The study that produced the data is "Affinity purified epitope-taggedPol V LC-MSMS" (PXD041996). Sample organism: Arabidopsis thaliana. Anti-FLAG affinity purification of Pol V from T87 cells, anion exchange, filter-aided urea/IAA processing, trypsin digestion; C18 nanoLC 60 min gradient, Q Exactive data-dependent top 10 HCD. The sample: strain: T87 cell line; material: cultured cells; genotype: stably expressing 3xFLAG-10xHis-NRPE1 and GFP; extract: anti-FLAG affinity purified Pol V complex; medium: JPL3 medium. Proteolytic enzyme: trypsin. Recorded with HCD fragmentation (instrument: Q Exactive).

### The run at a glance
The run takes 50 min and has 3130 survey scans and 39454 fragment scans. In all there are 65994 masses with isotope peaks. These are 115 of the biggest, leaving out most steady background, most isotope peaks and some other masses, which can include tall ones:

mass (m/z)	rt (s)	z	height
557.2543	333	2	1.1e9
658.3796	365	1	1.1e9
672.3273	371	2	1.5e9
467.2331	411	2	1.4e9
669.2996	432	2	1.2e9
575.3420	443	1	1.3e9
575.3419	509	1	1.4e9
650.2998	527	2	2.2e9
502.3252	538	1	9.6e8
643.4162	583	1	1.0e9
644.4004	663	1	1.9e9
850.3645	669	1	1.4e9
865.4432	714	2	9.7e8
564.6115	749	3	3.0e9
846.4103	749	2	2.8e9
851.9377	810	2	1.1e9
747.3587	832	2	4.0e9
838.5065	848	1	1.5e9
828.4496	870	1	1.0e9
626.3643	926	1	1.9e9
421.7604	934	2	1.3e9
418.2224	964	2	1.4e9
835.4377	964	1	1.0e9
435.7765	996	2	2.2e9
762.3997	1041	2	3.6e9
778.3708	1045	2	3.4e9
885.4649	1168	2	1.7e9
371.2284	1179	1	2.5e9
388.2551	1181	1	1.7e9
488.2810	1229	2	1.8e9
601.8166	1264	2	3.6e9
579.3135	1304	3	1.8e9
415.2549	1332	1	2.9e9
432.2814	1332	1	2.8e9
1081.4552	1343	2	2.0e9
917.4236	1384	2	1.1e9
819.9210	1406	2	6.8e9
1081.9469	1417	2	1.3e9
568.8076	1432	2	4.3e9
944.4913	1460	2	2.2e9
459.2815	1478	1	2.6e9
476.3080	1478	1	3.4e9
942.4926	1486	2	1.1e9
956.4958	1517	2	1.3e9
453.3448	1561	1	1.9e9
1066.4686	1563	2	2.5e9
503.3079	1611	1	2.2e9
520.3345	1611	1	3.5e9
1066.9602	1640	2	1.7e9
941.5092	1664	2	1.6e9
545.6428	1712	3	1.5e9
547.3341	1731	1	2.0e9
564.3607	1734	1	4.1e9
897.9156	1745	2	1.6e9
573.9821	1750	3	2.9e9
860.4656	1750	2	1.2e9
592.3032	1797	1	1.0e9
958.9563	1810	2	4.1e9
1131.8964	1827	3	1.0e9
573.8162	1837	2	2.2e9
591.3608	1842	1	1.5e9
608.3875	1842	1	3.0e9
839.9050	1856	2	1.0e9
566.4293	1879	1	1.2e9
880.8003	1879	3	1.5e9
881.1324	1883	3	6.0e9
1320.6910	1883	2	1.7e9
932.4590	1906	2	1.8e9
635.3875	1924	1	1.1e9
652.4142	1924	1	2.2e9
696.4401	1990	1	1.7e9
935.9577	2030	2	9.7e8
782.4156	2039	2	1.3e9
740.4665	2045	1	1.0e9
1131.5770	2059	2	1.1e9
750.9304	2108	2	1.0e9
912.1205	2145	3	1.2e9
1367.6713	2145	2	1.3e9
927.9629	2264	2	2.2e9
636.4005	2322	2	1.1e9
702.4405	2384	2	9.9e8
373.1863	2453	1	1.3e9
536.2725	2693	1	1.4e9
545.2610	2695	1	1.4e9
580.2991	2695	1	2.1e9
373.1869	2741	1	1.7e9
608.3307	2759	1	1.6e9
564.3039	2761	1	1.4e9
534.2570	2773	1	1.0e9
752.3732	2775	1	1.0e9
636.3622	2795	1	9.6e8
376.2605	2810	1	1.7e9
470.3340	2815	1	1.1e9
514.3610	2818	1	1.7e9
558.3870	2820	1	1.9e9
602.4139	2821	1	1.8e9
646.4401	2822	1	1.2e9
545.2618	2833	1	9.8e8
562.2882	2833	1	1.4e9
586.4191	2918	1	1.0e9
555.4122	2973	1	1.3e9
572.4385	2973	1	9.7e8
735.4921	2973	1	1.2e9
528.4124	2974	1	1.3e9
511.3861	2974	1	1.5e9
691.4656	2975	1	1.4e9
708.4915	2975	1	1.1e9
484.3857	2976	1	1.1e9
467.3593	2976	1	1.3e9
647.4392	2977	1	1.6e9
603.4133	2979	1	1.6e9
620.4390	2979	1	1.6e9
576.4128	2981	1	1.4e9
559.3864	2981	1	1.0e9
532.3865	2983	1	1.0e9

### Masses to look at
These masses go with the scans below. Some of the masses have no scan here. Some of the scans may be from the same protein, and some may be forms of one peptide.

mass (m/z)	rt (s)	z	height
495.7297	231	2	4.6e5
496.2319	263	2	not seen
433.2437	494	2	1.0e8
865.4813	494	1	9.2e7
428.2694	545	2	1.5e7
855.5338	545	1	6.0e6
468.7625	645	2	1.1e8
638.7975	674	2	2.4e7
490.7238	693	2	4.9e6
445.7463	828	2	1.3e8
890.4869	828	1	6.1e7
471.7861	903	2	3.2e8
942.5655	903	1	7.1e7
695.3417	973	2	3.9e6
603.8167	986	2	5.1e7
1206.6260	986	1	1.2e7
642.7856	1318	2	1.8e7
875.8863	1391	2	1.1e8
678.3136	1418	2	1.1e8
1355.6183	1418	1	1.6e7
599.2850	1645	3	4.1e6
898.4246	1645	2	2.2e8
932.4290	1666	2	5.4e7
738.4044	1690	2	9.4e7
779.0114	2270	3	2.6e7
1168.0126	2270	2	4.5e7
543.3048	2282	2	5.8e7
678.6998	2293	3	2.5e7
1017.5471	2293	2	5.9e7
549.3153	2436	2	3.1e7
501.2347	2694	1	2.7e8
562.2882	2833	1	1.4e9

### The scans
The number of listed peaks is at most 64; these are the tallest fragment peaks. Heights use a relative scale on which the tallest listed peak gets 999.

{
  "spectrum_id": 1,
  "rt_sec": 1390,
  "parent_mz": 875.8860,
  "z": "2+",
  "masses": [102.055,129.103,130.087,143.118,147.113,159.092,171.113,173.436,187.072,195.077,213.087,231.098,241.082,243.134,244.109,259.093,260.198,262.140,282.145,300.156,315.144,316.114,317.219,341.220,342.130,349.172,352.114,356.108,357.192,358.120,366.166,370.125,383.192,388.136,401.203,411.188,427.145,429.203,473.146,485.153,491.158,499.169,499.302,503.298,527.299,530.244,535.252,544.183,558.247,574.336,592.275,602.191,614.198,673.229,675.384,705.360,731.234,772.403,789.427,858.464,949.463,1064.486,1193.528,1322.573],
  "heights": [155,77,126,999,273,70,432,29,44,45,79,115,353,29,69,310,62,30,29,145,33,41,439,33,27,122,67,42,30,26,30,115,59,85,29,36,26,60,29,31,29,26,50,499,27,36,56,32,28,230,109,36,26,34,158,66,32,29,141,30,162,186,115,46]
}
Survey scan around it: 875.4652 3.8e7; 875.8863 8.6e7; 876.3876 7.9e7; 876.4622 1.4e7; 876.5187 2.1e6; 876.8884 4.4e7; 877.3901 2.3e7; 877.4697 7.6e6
Best match: GIEEEEDC[+57.0215]NTAWGIK [99%]
From: DNA-directed RNA polymerases IV and V subunit 2 (NRPD2, Q9LK40)
Fragment ions:
m/z 102.06: imm. E
m/z 129.10: y_1-18
m/z 130.09: y_1-17
m/z 143.12: a_2
m/z 147.11: y_1
m/z 159.09: imm. W
m/z 171.11: b_2
m/z 231.10: internal EE-28
m/z 241.08: internal EE-18
m/z 243.13: internal IE
m/z 244.11: internal WG
m/z 259.09: internal EE
m/z 260.20: y_2
m/z 282.15: b_3-18
m/z 300.16: b_3
m/z 315.14: internal AWG
m/z 317.22: y_3
m/z 357.19: internal WGI
m/z 370.13: internal EEE-18
m/z 388.14: internal EEE
m/z 401.20: a_4
m/z 411.19: b_4-18
m/z 429.20: b_4
m/z 491.16: internal DC[+57.0215]NT
m/z 503.30: y_4
m/z 530.24: a_5
m/z 558.25: b_5
m/z 574.34: y_5
m/z 675.38: y_6
m/z 772.40: y_7-17
m/z 789.43: y_7
m/z 949.46: y_8
m/z 1064.49: y_9
m/z 1193.53: y_10
m/z 1322.57: y_11

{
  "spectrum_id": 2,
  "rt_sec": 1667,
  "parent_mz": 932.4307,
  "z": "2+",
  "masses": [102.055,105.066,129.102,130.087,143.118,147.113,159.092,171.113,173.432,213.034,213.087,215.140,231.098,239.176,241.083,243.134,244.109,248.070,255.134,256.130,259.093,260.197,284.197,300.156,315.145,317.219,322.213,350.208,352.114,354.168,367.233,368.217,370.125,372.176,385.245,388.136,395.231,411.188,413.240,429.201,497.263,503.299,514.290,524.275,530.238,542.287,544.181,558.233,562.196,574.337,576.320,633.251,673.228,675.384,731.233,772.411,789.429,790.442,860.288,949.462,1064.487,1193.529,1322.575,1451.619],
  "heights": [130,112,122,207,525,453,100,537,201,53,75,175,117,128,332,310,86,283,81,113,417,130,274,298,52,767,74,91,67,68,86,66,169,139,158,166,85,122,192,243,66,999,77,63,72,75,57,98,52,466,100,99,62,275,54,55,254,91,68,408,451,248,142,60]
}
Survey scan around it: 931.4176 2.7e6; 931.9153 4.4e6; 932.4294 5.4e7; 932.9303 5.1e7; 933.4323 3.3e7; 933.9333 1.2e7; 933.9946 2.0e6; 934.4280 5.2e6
Compared with scan 1, the neutral mass is about 113.09 Da heavier. The peaks in common include that scan's y_4, y_5, y_6, y_7, y_8, y_9, y_10 and y_11. Shifted by that mass: scan 1's b_2 to 284.20 (b_3 here), b_3 to 413.24 (b_4 here), b_4 to 542.29 (b_5 here).
Best match: IGIEEEEDC[+57.0215]NTAWGIK [99%]
From: DNA-directed RNA polymerases IV and V subunit 2 (NRPD2, Q9LK40)
Fragment ions:
m/z 102.06: imm. E
m/z 129.10: y_1-18
m/z 130.09: y_1-17
m/z 143.12: a_2
m/z 147.11: y_1
m/z 159.09: imm. W
m/z 171.11: b_2
m/z 215.14: internal IE-28
m/z 231.10: internal EE-28
m/z 241.08: internal EE-18
m/z 243.13: internal IE
m/z 244.11: internal WG
m/z 259.09: internal EE
m/z 260.20: y_2
m/z 284.20: b_3
m/z 300.16: internal GIE
m/z 315.15: internal AWG
m/z 317.22: y_3
m/z 354.17: internal IEE-18
m/z 370.13: internal EEE-18
m/z 372.18: internal IEE
m/z 385.25: a_4
m/z 388.14: internal EEE
m/z 395.23: b_4-18
m/z 413.24: b_4
m/z 429.20: internal GIEE
m/z 503.30: y_4
m/z 514.29: a_5
m/z 524.28: b_5-18
m/z 542.29: b_5
m/z 574.34: y_5
m/z 675.38: y_6
m/z 789.43: y_7
m/z 949.46: y_8
m/z 1064.49: y_9
m/z 1193.53: y_10
m/z 1322.58: y_11
m/z 1451.62: y_12

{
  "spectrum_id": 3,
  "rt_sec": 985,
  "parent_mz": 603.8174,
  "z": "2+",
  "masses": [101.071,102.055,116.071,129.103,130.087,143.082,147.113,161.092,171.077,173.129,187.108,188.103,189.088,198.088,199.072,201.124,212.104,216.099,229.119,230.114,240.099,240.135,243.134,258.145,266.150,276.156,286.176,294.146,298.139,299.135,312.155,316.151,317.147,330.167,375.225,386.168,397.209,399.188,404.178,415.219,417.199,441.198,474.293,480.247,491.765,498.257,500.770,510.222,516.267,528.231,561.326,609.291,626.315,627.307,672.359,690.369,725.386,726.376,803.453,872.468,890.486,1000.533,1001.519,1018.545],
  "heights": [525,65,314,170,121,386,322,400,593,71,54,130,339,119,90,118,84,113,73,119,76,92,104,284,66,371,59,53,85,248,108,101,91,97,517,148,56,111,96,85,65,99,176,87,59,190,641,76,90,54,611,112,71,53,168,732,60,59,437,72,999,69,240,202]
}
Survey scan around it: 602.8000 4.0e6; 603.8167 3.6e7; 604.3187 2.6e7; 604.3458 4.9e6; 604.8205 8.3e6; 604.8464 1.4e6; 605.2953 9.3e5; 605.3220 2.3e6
Best match: STQSLESVVEK [99%]
From: DNA-directed RNA polymerases IV and V subunit 2 (NRPD2, Q9LK40)
Fragment ions:
m/z 101.07: imm. Q
m/z 102.06: imm. E
m/z 129.10: y_1-18
m/z 130.09: y_1-17
m/z 147.11: y_1
m/z 161.09: a_2
m/z 171.08: b_2-18
m/z 173.13: internal SL-28
m/z 187.11: internal SV
m/z 188.10: internal QS-28
m/z 189.09: b_2
m/z 198.09: internal QS-18
m/z 201.12: internal SL
m/z 212.10: internal TQ-18
m/z 216.10: internal QS
m/z 229.12: internal VE
m/z 230.11: internal TQ
m/z 243.13: internal LE
m/z 258.15: y_2-18
m/z 276.16: y_2
m/z 286.18: internal SVV
m/z 298.14: internal ESV-18
m/z 299.14: b_3-18
m/z 312.16: internal SLE-18
m/z 316.15: internal ESV
m/z 317.15: b_3
m/z 330.17: internal SLE
m/z 375.23: y_3
m/z 386.17: b_4-18
m/z 404.18: b_4
m/z 415.22: internal ESVV
m/z 417.20: internal SLES
m/z 474.29: y_4
m/z 500.77: y_9-18(2+)
m/z 561.33: y_5
m/z 672.36: y_6-18
m/z 690.37: y_6
m/z 803.45: y_7
m/z 872.47: y_8-18
m/z 890.49: y_8
m/z 1000.53: y_9-18
m/z 1001.52: y_9-17
m/z 1018.55: y_9

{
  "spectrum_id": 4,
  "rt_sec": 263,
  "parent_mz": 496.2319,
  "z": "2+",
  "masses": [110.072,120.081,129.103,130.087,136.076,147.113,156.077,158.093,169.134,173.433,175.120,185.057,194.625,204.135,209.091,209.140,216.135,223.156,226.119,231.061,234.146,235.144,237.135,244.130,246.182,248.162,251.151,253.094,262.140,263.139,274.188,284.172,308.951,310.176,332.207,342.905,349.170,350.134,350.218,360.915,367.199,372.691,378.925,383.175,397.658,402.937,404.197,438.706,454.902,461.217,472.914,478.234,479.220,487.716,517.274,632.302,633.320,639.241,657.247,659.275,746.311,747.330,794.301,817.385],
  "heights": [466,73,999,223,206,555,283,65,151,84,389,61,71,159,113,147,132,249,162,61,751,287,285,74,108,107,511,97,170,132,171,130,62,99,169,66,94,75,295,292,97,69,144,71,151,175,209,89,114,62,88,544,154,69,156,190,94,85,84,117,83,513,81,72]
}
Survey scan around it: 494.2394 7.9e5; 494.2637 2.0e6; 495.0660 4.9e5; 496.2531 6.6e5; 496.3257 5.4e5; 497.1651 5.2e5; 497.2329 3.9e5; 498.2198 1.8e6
Best match: DKDDNEVR at M+1 [99%]
From: DNA-directed RNA polymerases IV and V subunit 2 (NRPD2, Q9LK40) (or a close relative)
Fragment ions:
m/z 158.09: y_1-17
m/z 175.12: y_1
m/z 216.14: a_2
m/z 226.12: b_2-18
m/z 244.13: b_2
m/z 274.19: y_2
m/z 350.13: b_6-18(2+)
m/z 517.27: y_4
m/z 632.30: y_5
m/z 747.33: y_6

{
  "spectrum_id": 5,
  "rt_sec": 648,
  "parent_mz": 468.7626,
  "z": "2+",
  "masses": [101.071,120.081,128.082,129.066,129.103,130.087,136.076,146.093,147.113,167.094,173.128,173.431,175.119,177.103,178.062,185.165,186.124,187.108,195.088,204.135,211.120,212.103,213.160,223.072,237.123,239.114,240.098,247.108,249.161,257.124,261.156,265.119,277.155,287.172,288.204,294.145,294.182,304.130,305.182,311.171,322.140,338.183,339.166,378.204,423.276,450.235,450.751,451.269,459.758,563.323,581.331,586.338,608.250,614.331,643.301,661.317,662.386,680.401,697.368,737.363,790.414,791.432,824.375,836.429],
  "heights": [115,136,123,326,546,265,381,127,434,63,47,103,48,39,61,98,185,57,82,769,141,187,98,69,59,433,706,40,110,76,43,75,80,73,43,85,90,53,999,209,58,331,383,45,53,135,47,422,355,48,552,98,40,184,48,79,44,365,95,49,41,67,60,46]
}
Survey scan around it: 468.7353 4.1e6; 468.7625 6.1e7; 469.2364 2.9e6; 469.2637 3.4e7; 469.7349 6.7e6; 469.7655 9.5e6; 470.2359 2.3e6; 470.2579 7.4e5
Best match: QQVLYTGK [99%]
From: DNA-directed RNA polymerases IV and V subunit 2 (NRPD2, Q9LK40) (or a close relative)
Fragment ions:
m/z 101.07: a_1
m/z 129.10: y_1-18
m/z 130.09: y_1-17
m/z 136.08: imm. Y
m/z 147.11: y_1
m/z 185.17: internal VL-28
m/z 186.12: y_2-18
m/z 187.11: y_2-17
m/z 204.14: y_2
m/z 213.16: internal VL
m/z 237.12: internal YT-28
m/z 239.11: b_2-18
m/z 240.10: b_2-17
m/z 247.11: internal YT-18
m/z 249.16: internal LY-28
m/z 257.12: b_2
m/z 265.12: internal YT
m/z 277.16: internal LY
m/z 287.17: y_3-18
m/z 304.13: internal YTG-18
m/z 305.18: y_3
m/z 322.14: internal YTG
m/z 338.18: b_3-18
m/z 339.17: b_3-17
m/z 378.20: internal LYT
m/z 450.24: y_4-18
m/z 451.27: b_4-18
m/z 459.76: precursor-18(2+)
m/z 563.32: y_5-18
m/z 581.33: y_5
m/z 614.33: b_5-18
m/z 662.39: y_6-18
m/z 680.40: y_6
m/z 790.41: b_7
m/z 791.43: y_7-17

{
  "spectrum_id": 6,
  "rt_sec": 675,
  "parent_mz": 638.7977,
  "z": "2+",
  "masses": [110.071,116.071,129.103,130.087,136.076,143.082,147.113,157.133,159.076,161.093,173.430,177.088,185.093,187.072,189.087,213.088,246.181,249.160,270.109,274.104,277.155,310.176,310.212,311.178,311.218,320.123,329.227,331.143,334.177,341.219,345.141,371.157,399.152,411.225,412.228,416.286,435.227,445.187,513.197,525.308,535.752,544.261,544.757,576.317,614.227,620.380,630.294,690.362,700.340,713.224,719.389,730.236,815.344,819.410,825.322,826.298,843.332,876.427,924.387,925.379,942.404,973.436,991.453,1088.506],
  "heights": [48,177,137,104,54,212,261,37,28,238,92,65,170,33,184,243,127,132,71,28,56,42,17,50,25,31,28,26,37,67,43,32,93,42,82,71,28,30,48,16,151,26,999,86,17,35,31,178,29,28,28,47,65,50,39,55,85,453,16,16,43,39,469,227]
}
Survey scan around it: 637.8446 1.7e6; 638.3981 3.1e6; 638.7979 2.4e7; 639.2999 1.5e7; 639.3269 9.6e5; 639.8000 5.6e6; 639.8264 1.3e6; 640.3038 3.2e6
Best match: STPDGENC[+57.0215]GLVK [99%]
From: DNA-directed RNA polymerases IV and V subunit 2 (NRPD2, Q9LK40) (or a close relative)
Fragment ions:
m/z 129.10: y_1-18
m/z 130.09: y_1-17
m/z 147.11: y_1
m/z 159.08: internal GE-28
m/z 161.09: a_2
m/z 185.09: internal PD-28
m/z 187.07: internal GE
m/z 189.09: b_2
m/z 213.09: internal PD
m/z 246.18: y_2
m/z 270.11: internal PDG
m/z 331.14: internal C[+57.0215]GL
m/z 371.16: internal TPDG
m/z 399.15: internal PDGE
m/z 416.29: y_4
m/z 445.19: internal NC[+57.0215]GL
m/z 513.20: internal PDGEN
m/z 535.75: y_10-18(2+)
m/z 544.76: y_10(2+)
m/z 576.32: y_5
m/z 690.36: y_6
m/z 819.41: y_7
m/z 876.43: y_8
m/z 973.44: y_9-18
m/z 991.45: y_9
m/z 1088.51: y_10

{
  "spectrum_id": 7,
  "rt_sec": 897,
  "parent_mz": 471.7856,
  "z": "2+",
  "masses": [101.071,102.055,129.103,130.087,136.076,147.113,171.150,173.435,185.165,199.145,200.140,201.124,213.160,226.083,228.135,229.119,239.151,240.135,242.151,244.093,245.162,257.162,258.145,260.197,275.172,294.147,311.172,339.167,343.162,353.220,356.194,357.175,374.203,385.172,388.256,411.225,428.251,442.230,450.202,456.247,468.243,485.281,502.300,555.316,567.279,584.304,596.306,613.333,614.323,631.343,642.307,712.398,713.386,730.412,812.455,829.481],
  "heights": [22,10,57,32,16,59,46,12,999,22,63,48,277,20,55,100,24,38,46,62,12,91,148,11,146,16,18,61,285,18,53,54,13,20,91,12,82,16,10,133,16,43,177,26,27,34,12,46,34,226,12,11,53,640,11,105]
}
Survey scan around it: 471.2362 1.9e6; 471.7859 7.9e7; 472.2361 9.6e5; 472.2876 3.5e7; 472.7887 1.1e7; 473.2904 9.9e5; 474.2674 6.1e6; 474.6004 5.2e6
Best match: LVVENLQK [99%]
From: DNA-directed RNA polymerases IV and V subunit 2 (NRPD2, Q9LK40)
Fragment ions:
m/z 101.07: imm. Q
m/z 102.06: imm. E
m/z 129.10: y_1-18
m/z 130.09: y_1-17
m/z 147.11: y_1
m/z 171.15: internal VV-28
m/z 185.17: a_2
m/z 199.15: internal VV
m/z 200.14: internal NL-28
m/z 201.12: internal VE-28
m/z 213.16: b_2
m/z 226.08: internal EN-18
m/z 228.14: internal NL
m/z 229.12: internal VE
m/z 242.15: internal LQ
m/z 244.09: internal EN
m/z 257.16: y_2-18
m/z 258.15: y_2-17
m/z 275.17: y_2
m/z 339.17: internal ENL-18
m/z 343.16: internal VEN
m/z 356.19: internal NLQ
m/z 357.18: internal ENL
m/z 388.26: y_3
m/z 442.23: internal VVEN
m/z 456.25: internal VENL
m/z 502.30: y_4
m/z 555.32: b_5
m/z 613.33: y_5-18
m/z 631.34: y_5
m/z 712.40: y_6-18
m/z 713.39: y_6-17
m/z 730.41: y_6
m/z 812.46: y_7-17
m/z 829.48: y_7

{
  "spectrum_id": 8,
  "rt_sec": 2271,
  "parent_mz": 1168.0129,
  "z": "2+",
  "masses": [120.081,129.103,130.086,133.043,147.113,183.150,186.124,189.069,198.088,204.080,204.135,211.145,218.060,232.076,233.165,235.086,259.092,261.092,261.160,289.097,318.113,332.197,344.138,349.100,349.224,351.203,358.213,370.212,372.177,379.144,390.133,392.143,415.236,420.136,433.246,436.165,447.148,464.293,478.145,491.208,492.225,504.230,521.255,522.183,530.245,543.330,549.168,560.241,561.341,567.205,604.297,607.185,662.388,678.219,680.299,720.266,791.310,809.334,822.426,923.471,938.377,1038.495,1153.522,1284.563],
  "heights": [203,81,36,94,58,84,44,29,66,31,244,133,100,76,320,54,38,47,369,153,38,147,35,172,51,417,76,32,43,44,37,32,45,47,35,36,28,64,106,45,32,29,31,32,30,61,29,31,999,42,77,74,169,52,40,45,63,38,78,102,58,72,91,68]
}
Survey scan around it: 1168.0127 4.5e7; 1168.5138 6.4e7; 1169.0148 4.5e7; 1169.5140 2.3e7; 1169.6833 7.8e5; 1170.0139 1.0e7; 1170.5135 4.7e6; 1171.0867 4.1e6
Best match: LFAC[+57.0215]GMEELMDDTC[+57.0215]TPLFGK [99%]
From: DNA-directed RNA polymerases IV and V subunit 2 (NRPD2, Q9LK40)
Fragment ions:
m/z 120.08: imm. F
m/z 129.10: y_1-18
m/z 130.09: y_1-17
m/z 133.04: imm. C(cam)
m/z 147.11: y_1
m/z 183.15: internal PL-28
m/z 186.12: y_2-18
m/z 189.07: internal GM
m/z 204.08: internal AC[+57.0215]-28
m/z 204.14: y_2
m/z 211.15: internal PL
m/z 218.06: internal C[+57.0215]G
m/z 232.08: internal AC[+57.0215]
m/z 233.17: a_2
m/z 259.09: internal EE
m/z 261.09: internal ME
m/z 261.16: b_2
m/z 289.10: internal AC[+57.0215]G
m/z 318.11: internal GME
m/z 332.20: b_3
m/z 349.10: internal C[+57.0215]GM
m/z 351.20: y_3
m/z 358.21: internal PLF
m/z 372.18: internal EEL
m/z 379.14: internal FAC[+57.0215]
m/z 390.13: internal MEE
m/z 415.24: internal PLFG
m/z 420.14: internal AC[+57.0215]GM
m/z 436.17: internal FAC[+57.0215]G
m/z 478.15: internal C[+57.0215]GME
m/z 492.23: b_4
m/z 561.34: y_5
m/z 662.39: y_6
m/z 809.33: b_7
m/z 822.43: y_7
m/z 923.47: y_8
m/z 938.38: b_8
m/z 1038.50: y_9
m/z 1153.52: y_10
m/z 1284.56: y_11

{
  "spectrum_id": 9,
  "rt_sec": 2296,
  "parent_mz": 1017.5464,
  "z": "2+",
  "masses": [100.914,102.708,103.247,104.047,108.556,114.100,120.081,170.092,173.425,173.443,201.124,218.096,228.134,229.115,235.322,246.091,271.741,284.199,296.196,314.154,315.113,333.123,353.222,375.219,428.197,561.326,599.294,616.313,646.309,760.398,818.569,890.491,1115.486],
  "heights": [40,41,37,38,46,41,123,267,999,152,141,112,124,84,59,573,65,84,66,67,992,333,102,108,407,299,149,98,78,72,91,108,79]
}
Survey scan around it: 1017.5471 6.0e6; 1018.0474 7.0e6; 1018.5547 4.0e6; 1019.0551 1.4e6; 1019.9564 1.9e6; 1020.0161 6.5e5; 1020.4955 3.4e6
Relative to scan 3, the neutral mass is about 827.46 Da heavier. Recurring here: that scan's y_3, y_5 and y_8.
Best match: NMSLLGLVSTQSLESVVEK [90%]
From: DNA-directed RNA polymerases IV and V subunit 2 (NRPD2, Q9LK40)
Fragment ions:
m/z 201.12: internal SL
m/z 218.10: a_2
m/z 246.09: b_2
m/z 284.20: internal LLG
m/z 315.11: b_3-18
m/z 333.12: b_3
m/z 375.22: y_3
m/z 428.20: b_4-18
m/z 561.33: y_5
m/z 599.29: b_6-17
m/z 616.31: b_6
m/z 890.49: y_8

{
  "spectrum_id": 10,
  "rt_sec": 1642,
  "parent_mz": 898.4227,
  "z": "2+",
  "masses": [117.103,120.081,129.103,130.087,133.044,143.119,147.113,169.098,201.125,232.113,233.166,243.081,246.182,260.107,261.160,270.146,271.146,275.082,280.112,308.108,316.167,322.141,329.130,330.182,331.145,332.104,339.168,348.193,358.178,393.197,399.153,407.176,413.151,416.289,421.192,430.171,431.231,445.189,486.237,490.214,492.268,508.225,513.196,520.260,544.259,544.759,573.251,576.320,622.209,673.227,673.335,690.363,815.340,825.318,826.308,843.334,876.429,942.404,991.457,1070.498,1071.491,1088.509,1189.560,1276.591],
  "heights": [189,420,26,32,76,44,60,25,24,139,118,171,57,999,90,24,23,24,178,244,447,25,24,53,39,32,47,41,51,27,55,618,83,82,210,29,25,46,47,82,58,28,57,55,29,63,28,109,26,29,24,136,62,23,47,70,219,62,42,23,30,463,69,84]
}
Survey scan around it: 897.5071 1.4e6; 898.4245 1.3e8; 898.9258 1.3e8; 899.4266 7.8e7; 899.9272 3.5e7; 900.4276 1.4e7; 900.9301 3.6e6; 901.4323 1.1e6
Compared with scan 6, this peptide measures about 519.25 Da heavier. The peaks in common include that scan's y_2, y_4, y_5, y_6, y_8, y_9, y_10 and y_10(2+).
Best match: VC[+57.0215]FLSTPDGENC[+57.0215]GLVK [99%]
From: DNA-directed RNA polymerases IV and V subunit 2 (NRPD2, Q9LK40) (or a close relative)
Fragment ions:
m/z 120.08: imm. F
m/z 129.10: y_1-18
m/z 130.09: y_1-17
m/z 133.04: imm. C(cam)
m/z 147.11: y_1
m/z 201.13: internal LS
m/z 232.11: a_2
m/z 233.17: internal FL-28
m/z 246.18: y_2
m/z 260.11: b_2
m/z 261.16: internal FL
m/z 275.08: internal NC[+57.0215]
m/z 280.11: internal C[+57.0215]F-28
m/z 308.11: internal C[+57.0215]F
m/z 330.18: internal FLS-18
m/z 331.15: internal C[+57.0215]GL
m/z 332.10: internal NC[+57.0215]G
m/z 348.19: internal FLS
m/z 399.15: internal PDGE
m/z 407.18: b_3
m/z 416.29: y_4
m/z 421.19: internal C[+57.0215]FL
m/z 445.19: internal NC[+57.0215]GL
m/z 492.27: a_4
m/z 508.23: internal C[+57.0215]FLS
m/z 513.20: internal PDGEN
m/z 520.26: b_4
m/z 544.76: y_10(2+)
m/z 576.32: y_5
m/z 673.23: internal PDGENC[+57.0215]
m/z 673.34: y_6-17
m/z 690.36: y_6
m/z 876.43: y_8
m/z 991.46: y_9
m/z 1070.50: y_10-18
m/z 1071.49: y_10-17
m/z 1088.51: y_10
m/z 1189.56: y_11
m/z 1276.59: y_12

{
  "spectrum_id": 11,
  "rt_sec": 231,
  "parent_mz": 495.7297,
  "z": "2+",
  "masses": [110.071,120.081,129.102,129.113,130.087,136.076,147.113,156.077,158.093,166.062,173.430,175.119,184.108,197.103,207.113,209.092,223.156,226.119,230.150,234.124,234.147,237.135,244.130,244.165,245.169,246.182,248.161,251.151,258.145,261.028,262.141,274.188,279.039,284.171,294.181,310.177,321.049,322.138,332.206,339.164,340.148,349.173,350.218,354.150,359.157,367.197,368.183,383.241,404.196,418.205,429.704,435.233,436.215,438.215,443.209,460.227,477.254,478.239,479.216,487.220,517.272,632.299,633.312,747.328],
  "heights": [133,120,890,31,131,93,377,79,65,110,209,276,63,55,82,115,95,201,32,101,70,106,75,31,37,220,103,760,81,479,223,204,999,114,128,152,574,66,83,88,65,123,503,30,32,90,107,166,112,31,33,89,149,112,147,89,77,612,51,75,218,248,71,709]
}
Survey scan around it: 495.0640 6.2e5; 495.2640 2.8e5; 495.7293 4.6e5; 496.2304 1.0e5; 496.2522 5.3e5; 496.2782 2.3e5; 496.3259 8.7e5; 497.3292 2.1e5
Best match: DKDDNEVR [99%]
From: DNA-directed RNA polymerases IV and V subunit 2 (NRPD2, Q9LK40) (or a close relative)
Fragment ions:
m/z 129.11: imm. R
m/z 158.09: y_1-17
m/z 175.12: y_1
m/z 226.12: b_2-18
m/z 244.13: b_2
m/z 274.19: y_2
m/z 359.16: b_3
m/z 429.70: y_7-17(2+)
m/z 438.22: y_7(2+)
m/z 487.22: precursor-17(2+)
m/z 517.27: y_4
m/z 632.30: y_5
m/z 747.33: y_6

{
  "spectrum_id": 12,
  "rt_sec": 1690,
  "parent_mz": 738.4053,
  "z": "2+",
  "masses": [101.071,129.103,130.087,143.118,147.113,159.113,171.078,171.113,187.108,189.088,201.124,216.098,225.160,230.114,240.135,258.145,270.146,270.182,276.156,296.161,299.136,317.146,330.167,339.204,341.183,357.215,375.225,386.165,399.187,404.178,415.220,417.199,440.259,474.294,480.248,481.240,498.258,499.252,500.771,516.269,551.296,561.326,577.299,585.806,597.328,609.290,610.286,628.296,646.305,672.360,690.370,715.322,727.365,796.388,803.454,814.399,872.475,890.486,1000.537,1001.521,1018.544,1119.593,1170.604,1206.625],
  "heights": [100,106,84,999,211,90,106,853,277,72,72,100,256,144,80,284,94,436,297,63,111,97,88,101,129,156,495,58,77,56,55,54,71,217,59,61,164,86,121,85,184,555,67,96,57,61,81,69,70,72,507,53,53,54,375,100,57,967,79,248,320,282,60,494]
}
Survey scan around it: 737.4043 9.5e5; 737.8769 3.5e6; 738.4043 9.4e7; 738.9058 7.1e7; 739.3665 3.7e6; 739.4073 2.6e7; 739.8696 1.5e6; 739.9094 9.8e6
Against scan 3, this peptide measures about 269.18 Da heavier. The peaks in common include scan 3's y_2, y_3, y_4, y_5, y_6, y_7, y_8 and y_9.
Best match: GLVSTQSLESVVEK [99%]
From: DNA-directed RNA polymerases IV and V subunit 2 (NRPD2, Q9LK40)
Fragment ions:
m/z 101.07: imm. Q
m/z 129.10: y_1-18
m/z 130.09: y_1-17
m/z 143.12: a_2
m/z 147.11: y_1
m/z 159.11: internal VS-28
m/z 171.08: internal ST-18
m/z 171.11: b_2
m/z 187.11: internal VS
m/z 189.09: internal ST
m/z 201.12: internal SL
m/z 216.10: internal QS
m/z 230.11: internal TQ
m/z 258.15: y_2-18
m/z 270.18: b_3
m/z 276.16: y_2
m/z 299.14: internal STQ-18
m/z 317.15: internal STQ
m/z 330.17: internal SLE
m/z 339.20: b_4-18
m/z 357.22: b_4
m/z 375.23: y_3
m/z 404.18: internal STQS
m/z 415.22: internal ESVV
m/z 417.20: internal SLES
m/z 474.29: y_4
m/z 500.77: y_9-18(2+)
m/z 551.30: y_10-18(2+)
m/z 561.33: y_5
m/z 672.36: y_6-18
m/z 690.37: y_6
m/z 803.45: y_7
m/z 872.48: y_8-18
m/z 890.49: y_8
m/z 1000.54: y_9-18
m/z 1001.52: y_9-17
m/z 1018.54: y_9
m/z 1119.59: y_10
m/z 1206.63: y_11

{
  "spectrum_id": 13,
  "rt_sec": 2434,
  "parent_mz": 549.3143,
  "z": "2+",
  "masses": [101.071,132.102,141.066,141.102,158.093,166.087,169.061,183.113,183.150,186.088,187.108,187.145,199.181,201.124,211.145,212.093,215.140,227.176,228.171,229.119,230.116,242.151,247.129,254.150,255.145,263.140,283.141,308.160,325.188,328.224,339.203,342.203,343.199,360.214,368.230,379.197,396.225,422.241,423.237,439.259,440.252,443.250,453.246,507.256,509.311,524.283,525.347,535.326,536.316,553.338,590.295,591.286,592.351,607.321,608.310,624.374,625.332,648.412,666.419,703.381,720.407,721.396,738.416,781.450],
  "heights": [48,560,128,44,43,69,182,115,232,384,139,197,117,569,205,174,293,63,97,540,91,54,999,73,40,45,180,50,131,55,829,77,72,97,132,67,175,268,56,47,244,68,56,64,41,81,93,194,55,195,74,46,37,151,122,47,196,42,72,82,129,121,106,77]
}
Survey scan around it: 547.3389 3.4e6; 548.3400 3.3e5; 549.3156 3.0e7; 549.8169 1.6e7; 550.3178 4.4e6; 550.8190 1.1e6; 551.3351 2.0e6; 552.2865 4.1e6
Best match: ANPLQTLIDL [99%]
From: DNA-directed RNA polymerases IV and V subunit 2 (NRPD2, Q9LK40) (or a close relative)
Fragment ions:
m/z 101.07: imm. Q
m/z 132.10: y_1
m/z 158.09: a_2
m/z 169.06: b_2-17
m/z 183.15: internal PL-28
m/z 186.09: b_2
m/z 187.15: internal TL-28
m/z 199.18: internal LI-28
m/z 211.15: internal PL
m/z 215.14: internal TL
m/z 227.18: internal LI
m/z 229.12: y_2-18
m/z 230.12: internal QT
m/z 242.15: internal LQ
m/z 247.13: y_2
m/z 255.15: a_3
m/z 283.14: b_3
m/z 325.19: internal NPL
m/z 328.22: internal TLI
m/z 339.20: internal PLQ
m/z 342.20: y_3-18
m/z 343.20: internal LQT
m/z 360.21: y_3
m/z 368.23: a_4
m/z 379.20: b_4-17
m/z 396.23: b_4
m/z 440.25: internal PLQT
m/z 443.25: internal TLID
m/z 453.25: internal NPLQ
m/z 507.26: b_5-17
m/z 524.28: b_5
m/z 553.34: internal PLQTL
m/z 607.32: b_6-18
m/z 608.31: b_6-17
m/z 625.33: b_6
m/z 666.42: internal PLQTLI
m/z 720.41: b_7-18
m/z 721.40: b_7-17
m/z 738.42: b_7

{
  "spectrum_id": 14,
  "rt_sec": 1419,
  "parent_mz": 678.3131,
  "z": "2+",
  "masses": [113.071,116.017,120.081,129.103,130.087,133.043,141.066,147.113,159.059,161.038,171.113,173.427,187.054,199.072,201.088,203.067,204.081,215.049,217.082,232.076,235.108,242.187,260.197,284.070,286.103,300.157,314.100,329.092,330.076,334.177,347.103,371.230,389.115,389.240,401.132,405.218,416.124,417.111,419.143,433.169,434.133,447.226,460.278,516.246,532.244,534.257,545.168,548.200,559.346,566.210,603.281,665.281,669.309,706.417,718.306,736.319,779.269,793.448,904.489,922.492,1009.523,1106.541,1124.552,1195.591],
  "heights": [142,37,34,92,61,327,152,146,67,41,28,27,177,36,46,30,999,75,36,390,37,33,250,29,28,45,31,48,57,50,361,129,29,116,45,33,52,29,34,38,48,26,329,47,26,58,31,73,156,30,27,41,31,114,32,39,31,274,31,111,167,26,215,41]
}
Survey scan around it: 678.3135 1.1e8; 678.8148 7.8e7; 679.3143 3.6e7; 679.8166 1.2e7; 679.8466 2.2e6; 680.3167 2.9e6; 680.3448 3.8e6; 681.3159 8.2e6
Best match: C[+57.0215]ADSESFVAELK [99%]
From: DNA-directed RNA polymerases IV and V subunit 2 (NRPD2, Q9LK40)
Fragment ions:
m/z 120.08: imm. F
m/z 129.10: y_1-18
m/z 130.09: y_1-17
m/z 133.04: a_1
m/z 147.11: y_1
m/z 171.11: internal VA
m/z 199.07: internal SE-18
m/z 201.09: internal AE
m/z 203.07: internal DS
m/z 204.08: a_2
m/z 217.08: internal SE
m/z 232.08: b_2
m/z 235.11: internal SF
m/z 242.19: y_2-18
m/z 260.20: y_2
m/z 300.16: internal VAE
m/z 329.09: b_3-18
m/z 334.18: internal SFV
m/z 347.10: b_3
m/z 371.23: y_3-18
m/z 389.24: y_3
m/z 416.12: b_4-18
m/z 419.14: internal DSES
m/z 434.13: b_4
m/z 447.23: internal FVAE
m/z 460.28: y_4
m/z 545.17: b_5-18
m/z 559.35: y_5
m/z 669.31: precursor-18(2+)
m/z 706.42: y_6
m/z 779.27: b_7-18
m/z 793.45: y_7
m/z 922.49: y_8
m/z 1009.52: y_9
m/z 1106.54: y_10-18
m/z 1124.55: y_10
m/z 1195.59: y_11

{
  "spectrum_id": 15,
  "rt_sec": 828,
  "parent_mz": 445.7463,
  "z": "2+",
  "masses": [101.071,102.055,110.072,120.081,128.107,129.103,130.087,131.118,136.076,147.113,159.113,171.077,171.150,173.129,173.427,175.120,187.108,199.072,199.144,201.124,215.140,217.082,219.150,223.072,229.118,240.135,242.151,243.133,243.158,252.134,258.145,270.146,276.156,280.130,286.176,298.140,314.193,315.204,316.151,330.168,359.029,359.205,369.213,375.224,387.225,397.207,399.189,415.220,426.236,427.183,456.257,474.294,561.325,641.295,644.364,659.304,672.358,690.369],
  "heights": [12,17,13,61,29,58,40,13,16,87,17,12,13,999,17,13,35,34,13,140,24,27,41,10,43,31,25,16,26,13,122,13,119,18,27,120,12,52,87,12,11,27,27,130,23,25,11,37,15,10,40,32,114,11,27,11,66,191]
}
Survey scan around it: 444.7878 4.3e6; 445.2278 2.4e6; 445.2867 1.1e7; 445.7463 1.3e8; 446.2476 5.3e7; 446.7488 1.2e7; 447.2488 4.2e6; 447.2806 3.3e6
Relative to scan 3, this peptide measures about 316.14 Da lighter. Recurring here: that scan's y_1, y_2, y_3, y_4, y_5 and y_6.
Best match: SLESVVEK [99%]
From: DNA-directed RNA polymerases IV and V subunit 2 (NRPD2, Q9LK40)
Fragment ions:
m/z 102.06: imm. E
m/z 129.10: y_1-18
m/z 130.09: y_1-17
m/z 147.11: y_1
m/z 159.11: internal SV-28
m/z 171.15: internal VV-28
m/z 173.13: a_2
m/z 187.11: internal SV
m/z 199.07: internal ES-18
m/z 199.14: internal VV
m/z 201.12: b_2
m/z 215.14: internal LE-28
m/z 217.08: internal ES
m/z 229.12: internal VE
m/z 243.13: internal LE
m/z 258.15: y_2-18
m/z 276.16: y_2
m/z 286.18: internal SVV
m/z 298.14: internal ESV-18
m/z 316.15: internal ESV
m/z 330.17: b_3
m/z 375.22: y_3
m/z 399.19: b_4-18
m/z 415.22: internal ESVV
m/z 474.29: y_4
m/z 561.33: y_5
m/z 672.36: y_6-18
m/z 690.37: y_6

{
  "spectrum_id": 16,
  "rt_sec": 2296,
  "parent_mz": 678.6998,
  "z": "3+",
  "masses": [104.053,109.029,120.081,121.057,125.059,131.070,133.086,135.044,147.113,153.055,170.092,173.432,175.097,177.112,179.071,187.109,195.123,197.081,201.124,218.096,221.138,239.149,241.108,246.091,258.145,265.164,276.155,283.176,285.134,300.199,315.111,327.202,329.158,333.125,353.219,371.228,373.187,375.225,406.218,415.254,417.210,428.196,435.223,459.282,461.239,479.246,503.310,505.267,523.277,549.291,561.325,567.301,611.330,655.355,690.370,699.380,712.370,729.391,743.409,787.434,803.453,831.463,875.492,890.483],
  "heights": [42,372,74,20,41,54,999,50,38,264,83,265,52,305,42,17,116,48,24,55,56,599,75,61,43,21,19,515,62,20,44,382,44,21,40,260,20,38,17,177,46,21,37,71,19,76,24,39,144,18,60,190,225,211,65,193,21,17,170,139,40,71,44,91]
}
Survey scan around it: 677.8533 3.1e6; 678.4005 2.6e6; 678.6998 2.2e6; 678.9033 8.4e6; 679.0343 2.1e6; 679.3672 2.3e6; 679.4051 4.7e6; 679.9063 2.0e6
The same neutral mass as scan 9, in a different charge state and at about the same time. Recurring here: that scan's b_2, b_3, y_3, y_5 and y_8.
Best match: NMSLLGLVSTQSLESVVEK [90%]
From: DNA-directed RNA polymerases IV and V subunit 2 (NRPD2, Q9LK40)
Fragment ions:
m/z 104.05: imm. M
m/z 147.11: y_1
m/z 218.10: a_2
m/z 246.09: b_2
m/z 258.15: y_2-18
m/z 276.16: y_2
m/z 315.11: b_3-18
m/z 333.13: b_3
m/z 375.23: y_3
m/z 428.20: b_4-18
m/z 561.33: y_5
m/z 690.37: y_6
m/z 712.37: b_7-17
m/z 729.39: b_7
m/z 803.45: y_7
m/z 890.48: y_8

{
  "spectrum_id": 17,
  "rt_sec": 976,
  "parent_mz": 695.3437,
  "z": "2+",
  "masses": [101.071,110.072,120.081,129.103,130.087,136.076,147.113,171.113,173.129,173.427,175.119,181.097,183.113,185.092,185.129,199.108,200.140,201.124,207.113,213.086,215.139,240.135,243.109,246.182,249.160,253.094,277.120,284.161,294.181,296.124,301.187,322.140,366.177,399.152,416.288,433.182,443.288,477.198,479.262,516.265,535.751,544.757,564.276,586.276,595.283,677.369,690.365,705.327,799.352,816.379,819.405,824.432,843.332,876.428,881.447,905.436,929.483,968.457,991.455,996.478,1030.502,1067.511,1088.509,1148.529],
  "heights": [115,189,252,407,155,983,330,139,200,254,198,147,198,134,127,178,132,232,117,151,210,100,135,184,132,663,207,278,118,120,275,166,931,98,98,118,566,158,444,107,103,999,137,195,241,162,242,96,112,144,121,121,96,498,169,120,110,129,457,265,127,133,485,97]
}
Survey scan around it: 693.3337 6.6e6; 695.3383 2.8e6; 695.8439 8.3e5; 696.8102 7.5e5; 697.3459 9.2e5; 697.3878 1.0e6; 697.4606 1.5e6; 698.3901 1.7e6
Against scan 6, this peptide measures about 113.09 Da heavier. Recurring here: that scan's y_2, y_4, y_6, y_7, y_8, y_9, y_10 and y_10(2+).
Best match: LSTPDGENC[+57.0215]GLVK [90%]
From: DNA-directed RNA polymerases IV and V subunit 2 (NRPD2, Q9LK40) (or a close relative)
Fragment ions:
m/z 129.10: y_1-18
m/z 130.09: y_1-17
m/z 147.11: y_1
m/z 173.13: a_2
m/z 183.11: b_2-18
m/z 201.12: b_2
m/z 246.18: y_2
m/z 284.16: b_3-18
m/z 399.15: internal PDGE
m/z 416.29: y_4
m/z 535.75: y_10-18(2+)
m/z 544.76: y_10(2+)
m/z 586.28: y_11-18(2+)
m/z 595.28: y_11(2+)
m/z 690.37: y_6
m/z 819.41: y_7
m/z 876.43: y_8
m/z 991.46: y_9
m/z 1088.51: y_10

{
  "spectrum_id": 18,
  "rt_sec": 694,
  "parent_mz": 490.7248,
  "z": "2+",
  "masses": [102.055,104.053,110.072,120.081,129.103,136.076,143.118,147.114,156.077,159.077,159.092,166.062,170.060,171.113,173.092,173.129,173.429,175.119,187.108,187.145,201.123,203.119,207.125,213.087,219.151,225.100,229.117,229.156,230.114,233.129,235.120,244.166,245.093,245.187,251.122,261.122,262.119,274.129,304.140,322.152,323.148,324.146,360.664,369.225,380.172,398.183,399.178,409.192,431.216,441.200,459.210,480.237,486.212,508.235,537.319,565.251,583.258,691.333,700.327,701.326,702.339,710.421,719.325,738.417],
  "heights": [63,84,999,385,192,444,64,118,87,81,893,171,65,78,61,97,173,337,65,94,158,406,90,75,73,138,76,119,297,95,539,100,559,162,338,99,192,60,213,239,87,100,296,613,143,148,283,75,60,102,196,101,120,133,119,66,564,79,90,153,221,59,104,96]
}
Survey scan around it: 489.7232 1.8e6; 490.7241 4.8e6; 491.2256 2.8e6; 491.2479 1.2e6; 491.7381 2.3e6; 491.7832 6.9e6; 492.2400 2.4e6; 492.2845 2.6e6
Best match: YPHPSHWG [99%]
From: DNA-directed RNA polymerases IV and V subunit 2 (NRPD2, Q9LK40)
Fragment ions:
m/z 110.07: imm. H
m/z 136.08: imm. Y
m/z 159.09: imm. W
m/z 233.13: a_2
m/z 261.12: b_2
m/z 262.12: y_2
m/z 304.14: internal HPS-18
m/z 322.15: internal HPS
m/z 360.66: y_6(2+)
m/z 380.17: b_3-18
m/z 398.18: b_3
m/z 399.18: y_3
m/z 409.19: y_7(2+)
m/z 459.21: internal HPSH
m/z 486.21: y_4
m/z 508.24: internal PSHW
m/z 565.25: y_5-18
m/z 583.26: y_5
m/z 691.33: a_6
m/z 701.33: b_6-18
m/z 719.33: b_6

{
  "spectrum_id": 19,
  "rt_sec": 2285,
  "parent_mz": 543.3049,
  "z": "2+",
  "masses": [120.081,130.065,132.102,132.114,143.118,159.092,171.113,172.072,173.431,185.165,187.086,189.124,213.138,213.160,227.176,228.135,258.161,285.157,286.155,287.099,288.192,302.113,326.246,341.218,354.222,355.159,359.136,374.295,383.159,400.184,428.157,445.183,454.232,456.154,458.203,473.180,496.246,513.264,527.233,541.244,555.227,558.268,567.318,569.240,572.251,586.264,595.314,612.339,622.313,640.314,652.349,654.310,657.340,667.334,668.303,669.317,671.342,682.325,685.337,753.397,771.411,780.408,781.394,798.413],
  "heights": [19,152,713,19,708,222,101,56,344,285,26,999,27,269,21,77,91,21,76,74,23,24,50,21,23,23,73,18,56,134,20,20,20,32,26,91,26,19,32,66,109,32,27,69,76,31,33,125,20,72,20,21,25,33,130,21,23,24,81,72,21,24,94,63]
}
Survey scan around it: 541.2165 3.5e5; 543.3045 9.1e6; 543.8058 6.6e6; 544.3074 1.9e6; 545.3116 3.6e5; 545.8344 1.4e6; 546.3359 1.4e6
Best match: VLLNGDWVGL [99%]
From: DNA-directed RNA polymerases IV and V subunit 2 (NRPD2, Q9LK40) (or a close relative)
Fragment ions:
m/z 132.10: y_1
m/z 159.09: imm. W
m/z 171.11: y_2-18
m/z 172.07: internal NG
m/z 185.17: a_2
m/z 189.12: y_2
m/z 213.16: b_2
m/z 227.18: internal LL
m/z 228.14: internal LN
m/z 258.16: internal WV-28
m/z 285.16: internal LNG
m/z 286.16: internal WV
m/z 287.10: internal NGD
m/z 288.19: y_3
m/z 302.11: internal DW
m/z 326.25: b_3
m/z 341.22: internal LLN
m/z 359.14: internal GDW
m/z 400.18: internal LNGD
m/z 458.20: internal GDWV
m/z 473.18: internal NGDW
m/z 595.31: b_6-17
m/z 612.34: b_6
m/z 780.41: b_7-18
m/z 781.39: b_7-17
m/z 798.41: b_7

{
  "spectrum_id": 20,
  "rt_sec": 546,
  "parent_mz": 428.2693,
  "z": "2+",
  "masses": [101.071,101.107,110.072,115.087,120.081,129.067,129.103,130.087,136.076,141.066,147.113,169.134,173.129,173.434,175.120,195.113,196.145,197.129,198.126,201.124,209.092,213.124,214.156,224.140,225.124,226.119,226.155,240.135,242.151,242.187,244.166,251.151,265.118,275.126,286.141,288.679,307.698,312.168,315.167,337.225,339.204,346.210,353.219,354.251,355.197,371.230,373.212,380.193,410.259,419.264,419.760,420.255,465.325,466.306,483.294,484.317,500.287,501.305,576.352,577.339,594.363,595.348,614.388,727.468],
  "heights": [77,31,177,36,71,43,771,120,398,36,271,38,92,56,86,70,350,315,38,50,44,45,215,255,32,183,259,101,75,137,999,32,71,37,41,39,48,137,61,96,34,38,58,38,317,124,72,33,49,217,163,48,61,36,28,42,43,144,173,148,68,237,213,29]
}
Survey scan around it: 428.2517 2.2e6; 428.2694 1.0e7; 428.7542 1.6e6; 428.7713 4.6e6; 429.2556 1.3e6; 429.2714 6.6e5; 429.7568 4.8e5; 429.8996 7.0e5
Best match: QLLKEPK [99%]
From: DNA-directed RNA polymerases IV and V subunit 2 (NRPD2, Q9LK40) (or a close relative)
Fragment ions:
m/z 101.07: a_1
m/z 101.11: imm. K
m/z 129.10: y_1-18
m/z 130.09: y_1-17
m/z 147.11: y_1
m/z 214.16: a_2
m/z 224.14: b_2-18
m/z 225.12: b_2-17
m/z 226.16: y_2-18
m/z 242.15: b_2
m/z 242.19: internal LK
m/z 244.17: y_2
m/z 307.70: y_5(2+)
m/z 337.23: b_3-18
m/z 346.21: b_6-18(2+)
m/z 353.22: internal LKE-18
m/z 355.20: y_3-18
m/z 371.23: internal LKE
m/z 373.21: y_3
m/z 419.26: precursor-18(2+)
m/z 419.76: precursor-17(2+)
m/z 466.31: b_4-17
m/z 483.29: y_4-18
m/z 484.32: internal LLKE
m/z 501.31: y_4
m/z 594.36: b_5-18
m/z 595.35: b_5-17
m/z 614.39: y_5
m/z 727.47: y_6

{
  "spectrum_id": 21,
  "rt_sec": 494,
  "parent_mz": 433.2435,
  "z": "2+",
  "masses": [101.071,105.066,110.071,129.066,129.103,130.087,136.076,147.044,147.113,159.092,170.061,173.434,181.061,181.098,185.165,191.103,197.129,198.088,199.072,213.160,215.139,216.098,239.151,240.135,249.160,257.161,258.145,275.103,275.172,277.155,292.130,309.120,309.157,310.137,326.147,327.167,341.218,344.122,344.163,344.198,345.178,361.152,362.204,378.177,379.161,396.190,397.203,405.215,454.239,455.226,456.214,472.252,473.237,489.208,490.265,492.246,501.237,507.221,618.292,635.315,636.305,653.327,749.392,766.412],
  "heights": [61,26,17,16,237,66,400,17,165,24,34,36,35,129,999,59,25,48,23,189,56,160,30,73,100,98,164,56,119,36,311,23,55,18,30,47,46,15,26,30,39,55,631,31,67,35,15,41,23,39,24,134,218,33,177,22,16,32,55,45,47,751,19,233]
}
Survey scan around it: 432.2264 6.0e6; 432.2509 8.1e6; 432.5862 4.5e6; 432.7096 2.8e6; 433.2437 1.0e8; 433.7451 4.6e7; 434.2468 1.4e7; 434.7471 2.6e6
Best match: VLYQSQK [99%]
From: DNA-directed RNA polymerases IV and V subunit 2 (NRPD2, Q9LK40) (or a close relative)
Fragment ions:
m/z 101.07: imm. Q
m/z 129.10: y_1-18
m/z 130.09: y_1-17
m/z 136.08: imm. Y
m/z 147.11: y_1
m/z 185.17: a_2
m/z 198.09: internal QS-18
m/z 213.16: b_2
m/z 216.10: internal QS
m/z 249.16: internal LY-28
m/z 257.16: y_2-18
m/z 258.15: y_2-17
m/z 275.17: y_2
m/z 277.16: internal LY
m/z 292.13: internal YQ
m/z 327.17: y_5(2+)
m/z 344.20: y_3-18
m/z 345.18: y_3-17
m/z 361.15: internal YQS-18
m/z 362.20: y_3
m/z 379.16: internal YQS
m/z 405.22: internal LYQ
m/z 472.25: y_4-18
m/z 473.24: y_4-17
m/z 490.27: y_4
m/z 492.25: internal LYQS
m/z 507.22: internal YQSQ
m/z 635.32: y_5-18
m/z 636.31: y_5-17
m/z 653.33: y_5
m/z 766.41: y_6

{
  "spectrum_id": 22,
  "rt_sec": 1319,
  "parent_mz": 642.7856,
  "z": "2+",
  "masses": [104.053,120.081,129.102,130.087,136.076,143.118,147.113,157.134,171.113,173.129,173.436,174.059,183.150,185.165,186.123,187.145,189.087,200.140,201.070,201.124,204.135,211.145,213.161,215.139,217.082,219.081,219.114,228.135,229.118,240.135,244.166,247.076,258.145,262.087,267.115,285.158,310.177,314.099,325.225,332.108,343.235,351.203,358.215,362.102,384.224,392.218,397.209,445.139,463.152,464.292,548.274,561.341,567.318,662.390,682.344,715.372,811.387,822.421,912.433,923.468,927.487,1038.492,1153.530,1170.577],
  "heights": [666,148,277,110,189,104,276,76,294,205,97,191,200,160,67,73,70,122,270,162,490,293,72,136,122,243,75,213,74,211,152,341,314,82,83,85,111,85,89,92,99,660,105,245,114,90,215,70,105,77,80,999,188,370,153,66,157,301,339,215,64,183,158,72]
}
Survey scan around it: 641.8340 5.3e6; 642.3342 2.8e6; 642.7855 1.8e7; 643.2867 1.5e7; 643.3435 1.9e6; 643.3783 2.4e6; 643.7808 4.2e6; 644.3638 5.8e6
Relative to scan 8, the neutral mass is about 1050.45 Da lighter. Shared peaks include that scan's y_2, y_3, y_5, y_6, y_7, y_8, y_9 and y_10.
Best match: MDDTC[+57.0215]TPLFGK [99%]
From: DNA-directed RNA polymerases IV and V subunit 2 (NRPD2, Q9LK40)
Fragment ions:
m/z 104.05: imm. M
m/z 120.08: imm. F
m/z 129.10: y_1-18
m/z 130.09: y_1-17
m/z 147.11: y_1
m/z 183.15: internal PL-28
m/z 186.12: y_2-18
m/z 189.09: internal DT-28
m/z 204.14: y_2
m/z 211.15: internal PL
m/z 217.08: internal DT
m/z 219.08: a_2
m/z 247.08: b_2
m/z 262.09: internal TC[+57.0215]
m/z 314.10: internal DDT-18
m/z 332.11: internal DDT
m/z 351.20: y_3
m/z 358.22: internal PLF
m/z 362.10: b_3
m/z 445.14: b_4-18
m/z 463.15: b_4
m/z 464.29: y_4
m/z 561.34: y_5
m/z 662.39: y_6
m/z 822.42: y_7
m/z 923.47: y_8
m/z 1038.49: y_9
m/z 1153.53: y_10

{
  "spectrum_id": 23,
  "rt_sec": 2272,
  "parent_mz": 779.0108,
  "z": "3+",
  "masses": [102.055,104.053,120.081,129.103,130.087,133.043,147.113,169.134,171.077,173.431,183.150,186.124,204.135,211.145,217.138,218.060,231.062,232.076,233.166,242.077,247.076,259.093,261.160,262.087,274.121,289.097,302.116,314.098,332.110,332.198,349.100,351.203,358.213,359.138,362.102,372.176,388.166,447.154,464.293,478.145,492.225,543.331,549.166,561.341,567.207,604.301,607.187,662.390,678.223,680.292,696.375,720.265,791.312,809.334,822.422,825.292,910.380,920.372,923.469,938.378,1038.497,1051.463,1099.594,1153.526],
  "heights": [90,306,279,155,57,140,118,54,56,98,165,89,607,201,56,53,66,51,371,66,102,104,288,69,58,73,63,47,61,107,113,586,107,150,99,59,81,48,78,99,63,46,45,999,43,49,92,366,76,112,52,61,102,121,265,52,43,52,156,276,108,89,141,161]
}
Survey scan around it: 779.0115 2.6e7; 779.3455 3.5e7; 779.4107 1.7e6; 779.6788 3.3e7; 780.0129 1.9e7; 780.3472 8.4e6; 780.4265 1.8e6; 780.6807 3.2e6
The same neutral mass as scan 8, at another charge and at about the same time. The peaks in common include that scan's y_2, y_3, y_5, y_6, y_7, y_8, y_9 and y_10.
Best match: LFAC[+57.0215]GMEELMDDTC[+57.0215]TPLFGK [99%]
From: DNA-directed RNA polymerases IV and V subunit 2 (NRPD2, Q9LK40)
Fragment ions:
m/z 102.06: imm. E
m/z 104.05: imm. M
m/z 120.08: imm. F
m/z 129.10: y_1-18
m/z 130.09: y_1-17
m/z 133.04: imm. C(cam)
m/z 147.11: y_1
m/z 183.15: internal PL-28
m/z 186.12: y_2-18
m/z 204.14: y_2
m/z 211.15: internal PL
m/z 218.06: internal C[+57.0215]G
m/z 231.06: internal DD
m/z 232.08: internal AC[+57.0215]
m/z 233.17: a_2
m/z 247.08: internal MD
m/z 259.09: internal EE
m/z 261.16: b_2
m/z 262.09: internal TC[+57.0215]
m/z 289.10: internal AC[+57.0215]G
m/z 314.10: internal DDT-18
m/z 332.11: internal DDT
m/z 332.20: b_3
m/z 349.10: internal C[+57.0215]GM
m/z 351.20: y_3
m/z 358.21: internal PLF
m/z 359.14: internal C[+57.0215]TP
m/z 362.10: internal MDD
m/z 372.18: internal EEL
m/z 447.15: internal GMEE
m/z 464.29: y_4
m/z 478.15: internal C[+57.0215]GME
m/z 492.23: b_4
m/z 561.34: y_5
m/z 662.39: y_6
m/z 680.29: b_6
m/z 809.33: b_7
m/z 822.42: y_7
m/z 910.38: a_8
m/z 920.37: b_8-18
m/z 923.47: y_8
m/z 938.38: b_8
m/z 1038.50: y_9
m/z 1051.46: b_9
m/z 1153.53: y_10

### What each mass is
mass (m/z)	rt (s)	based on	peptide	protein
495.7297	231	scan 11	DKDDNEVR	NRPD2 (or a close relative)
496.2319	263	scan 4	DKDDNEVR at M+1	NRPD2 (or a close relative)
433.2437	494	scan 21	VLYQSQK	NRPD2 (or a close relative)
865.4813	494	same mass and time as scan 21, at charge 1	VLYQSQK	NRPD2 (or a close relative)
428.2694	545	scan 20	QLLKEPK	NRPD2 (or a close relative)
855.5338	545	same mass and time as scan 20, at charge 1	QLLKEPK	NRPD2 (or a close relative)
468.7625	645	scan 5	QQVLYTGK	NRPD2 (or a close relative)
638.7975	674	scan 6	STPDGENC[+57.0215]GLVK	NRPD2 (or a close relative)
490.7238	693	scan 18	YPHPSHWG	NRPD2
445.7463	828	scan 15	SLESVVEK	NRPD2
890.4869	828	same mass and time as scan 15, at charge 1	SLESVVEK	NRPD2
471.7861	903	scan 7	LVVENLQK	NRPD2
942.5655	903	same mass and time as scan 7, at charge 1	LVVENLQK	NRPD2
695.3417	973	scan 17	LSTPDGENC[+57.0215]GLVK	NRPD2 (or a close relative)
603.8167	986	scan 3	STQSLESVVEK	NRPD2
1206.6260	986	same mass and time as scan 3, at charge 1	STQSLESVVEK	NRPD2
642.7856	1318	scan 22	MDDTC[+57.0215]TPLFGK	NRPD2
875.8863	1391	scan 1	GIEEEEDC[+57.0215]NTAWGIK	NRPD2
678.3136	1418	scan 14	C[+57.0215]ADSESFVAELK	NRPD2
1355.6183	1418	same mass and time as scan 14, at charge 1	C[+57.0215]ADSESFVAELK	NRPD2
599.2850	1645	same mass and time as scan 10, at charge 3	VC[+57.0215]FLSTPDGENC[+57.0215]GLVK	NRPD2 (or a close relative)
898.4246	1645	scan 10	VC[+57.0215]FLSTPDGENC[+57.0215]GLVK	NRPD2 (or a close relative)
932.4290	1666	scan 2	IGIEEEEDC[+57.0215]NTAWGIK	NRPD2
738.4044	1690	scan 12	GLVSTQSLESVVEK	NRPD2
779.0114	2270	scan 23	LFAC[+57.0215]GMEELMDDTC[+57.0215]TPLFGK	NRPD2
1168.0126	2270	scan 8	LFAC[+57.0215]GMEELMDDTC[+57.0215]TPLFGK	NRPD2
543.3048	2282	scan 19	VLLNGDWVGL	NRPD2 (or a close relative)
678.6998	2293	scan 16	NMSLLGLVSTQSLESVVEK	NRPD2
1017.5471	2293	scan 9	NMSLLGLVSTQSLESVVEK	NRPD2
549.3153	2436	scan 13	ANPLQTLIDL	NRPD2 (or a close relative)
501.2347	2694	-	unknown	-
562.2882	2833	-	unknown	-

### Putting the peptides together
- Scans 1, 2, 3, 4, 5, 6, 7, 8, 9, 10, 11, 12, 13, 14, 15, 16, 17, 18, 19, 20, 21, 22 and 23: 20 peptides of DNA-directed RNA polymerases IV and V subunit 2 (NRPD2, Q9LK40). These scans cover residues 481-490, 495-502, 508-515, 517-571, 574-595, 612-619, 632-639, 662-684 and 715-721 of its 1172 residues. 9 of the peptides could also come from a close relative.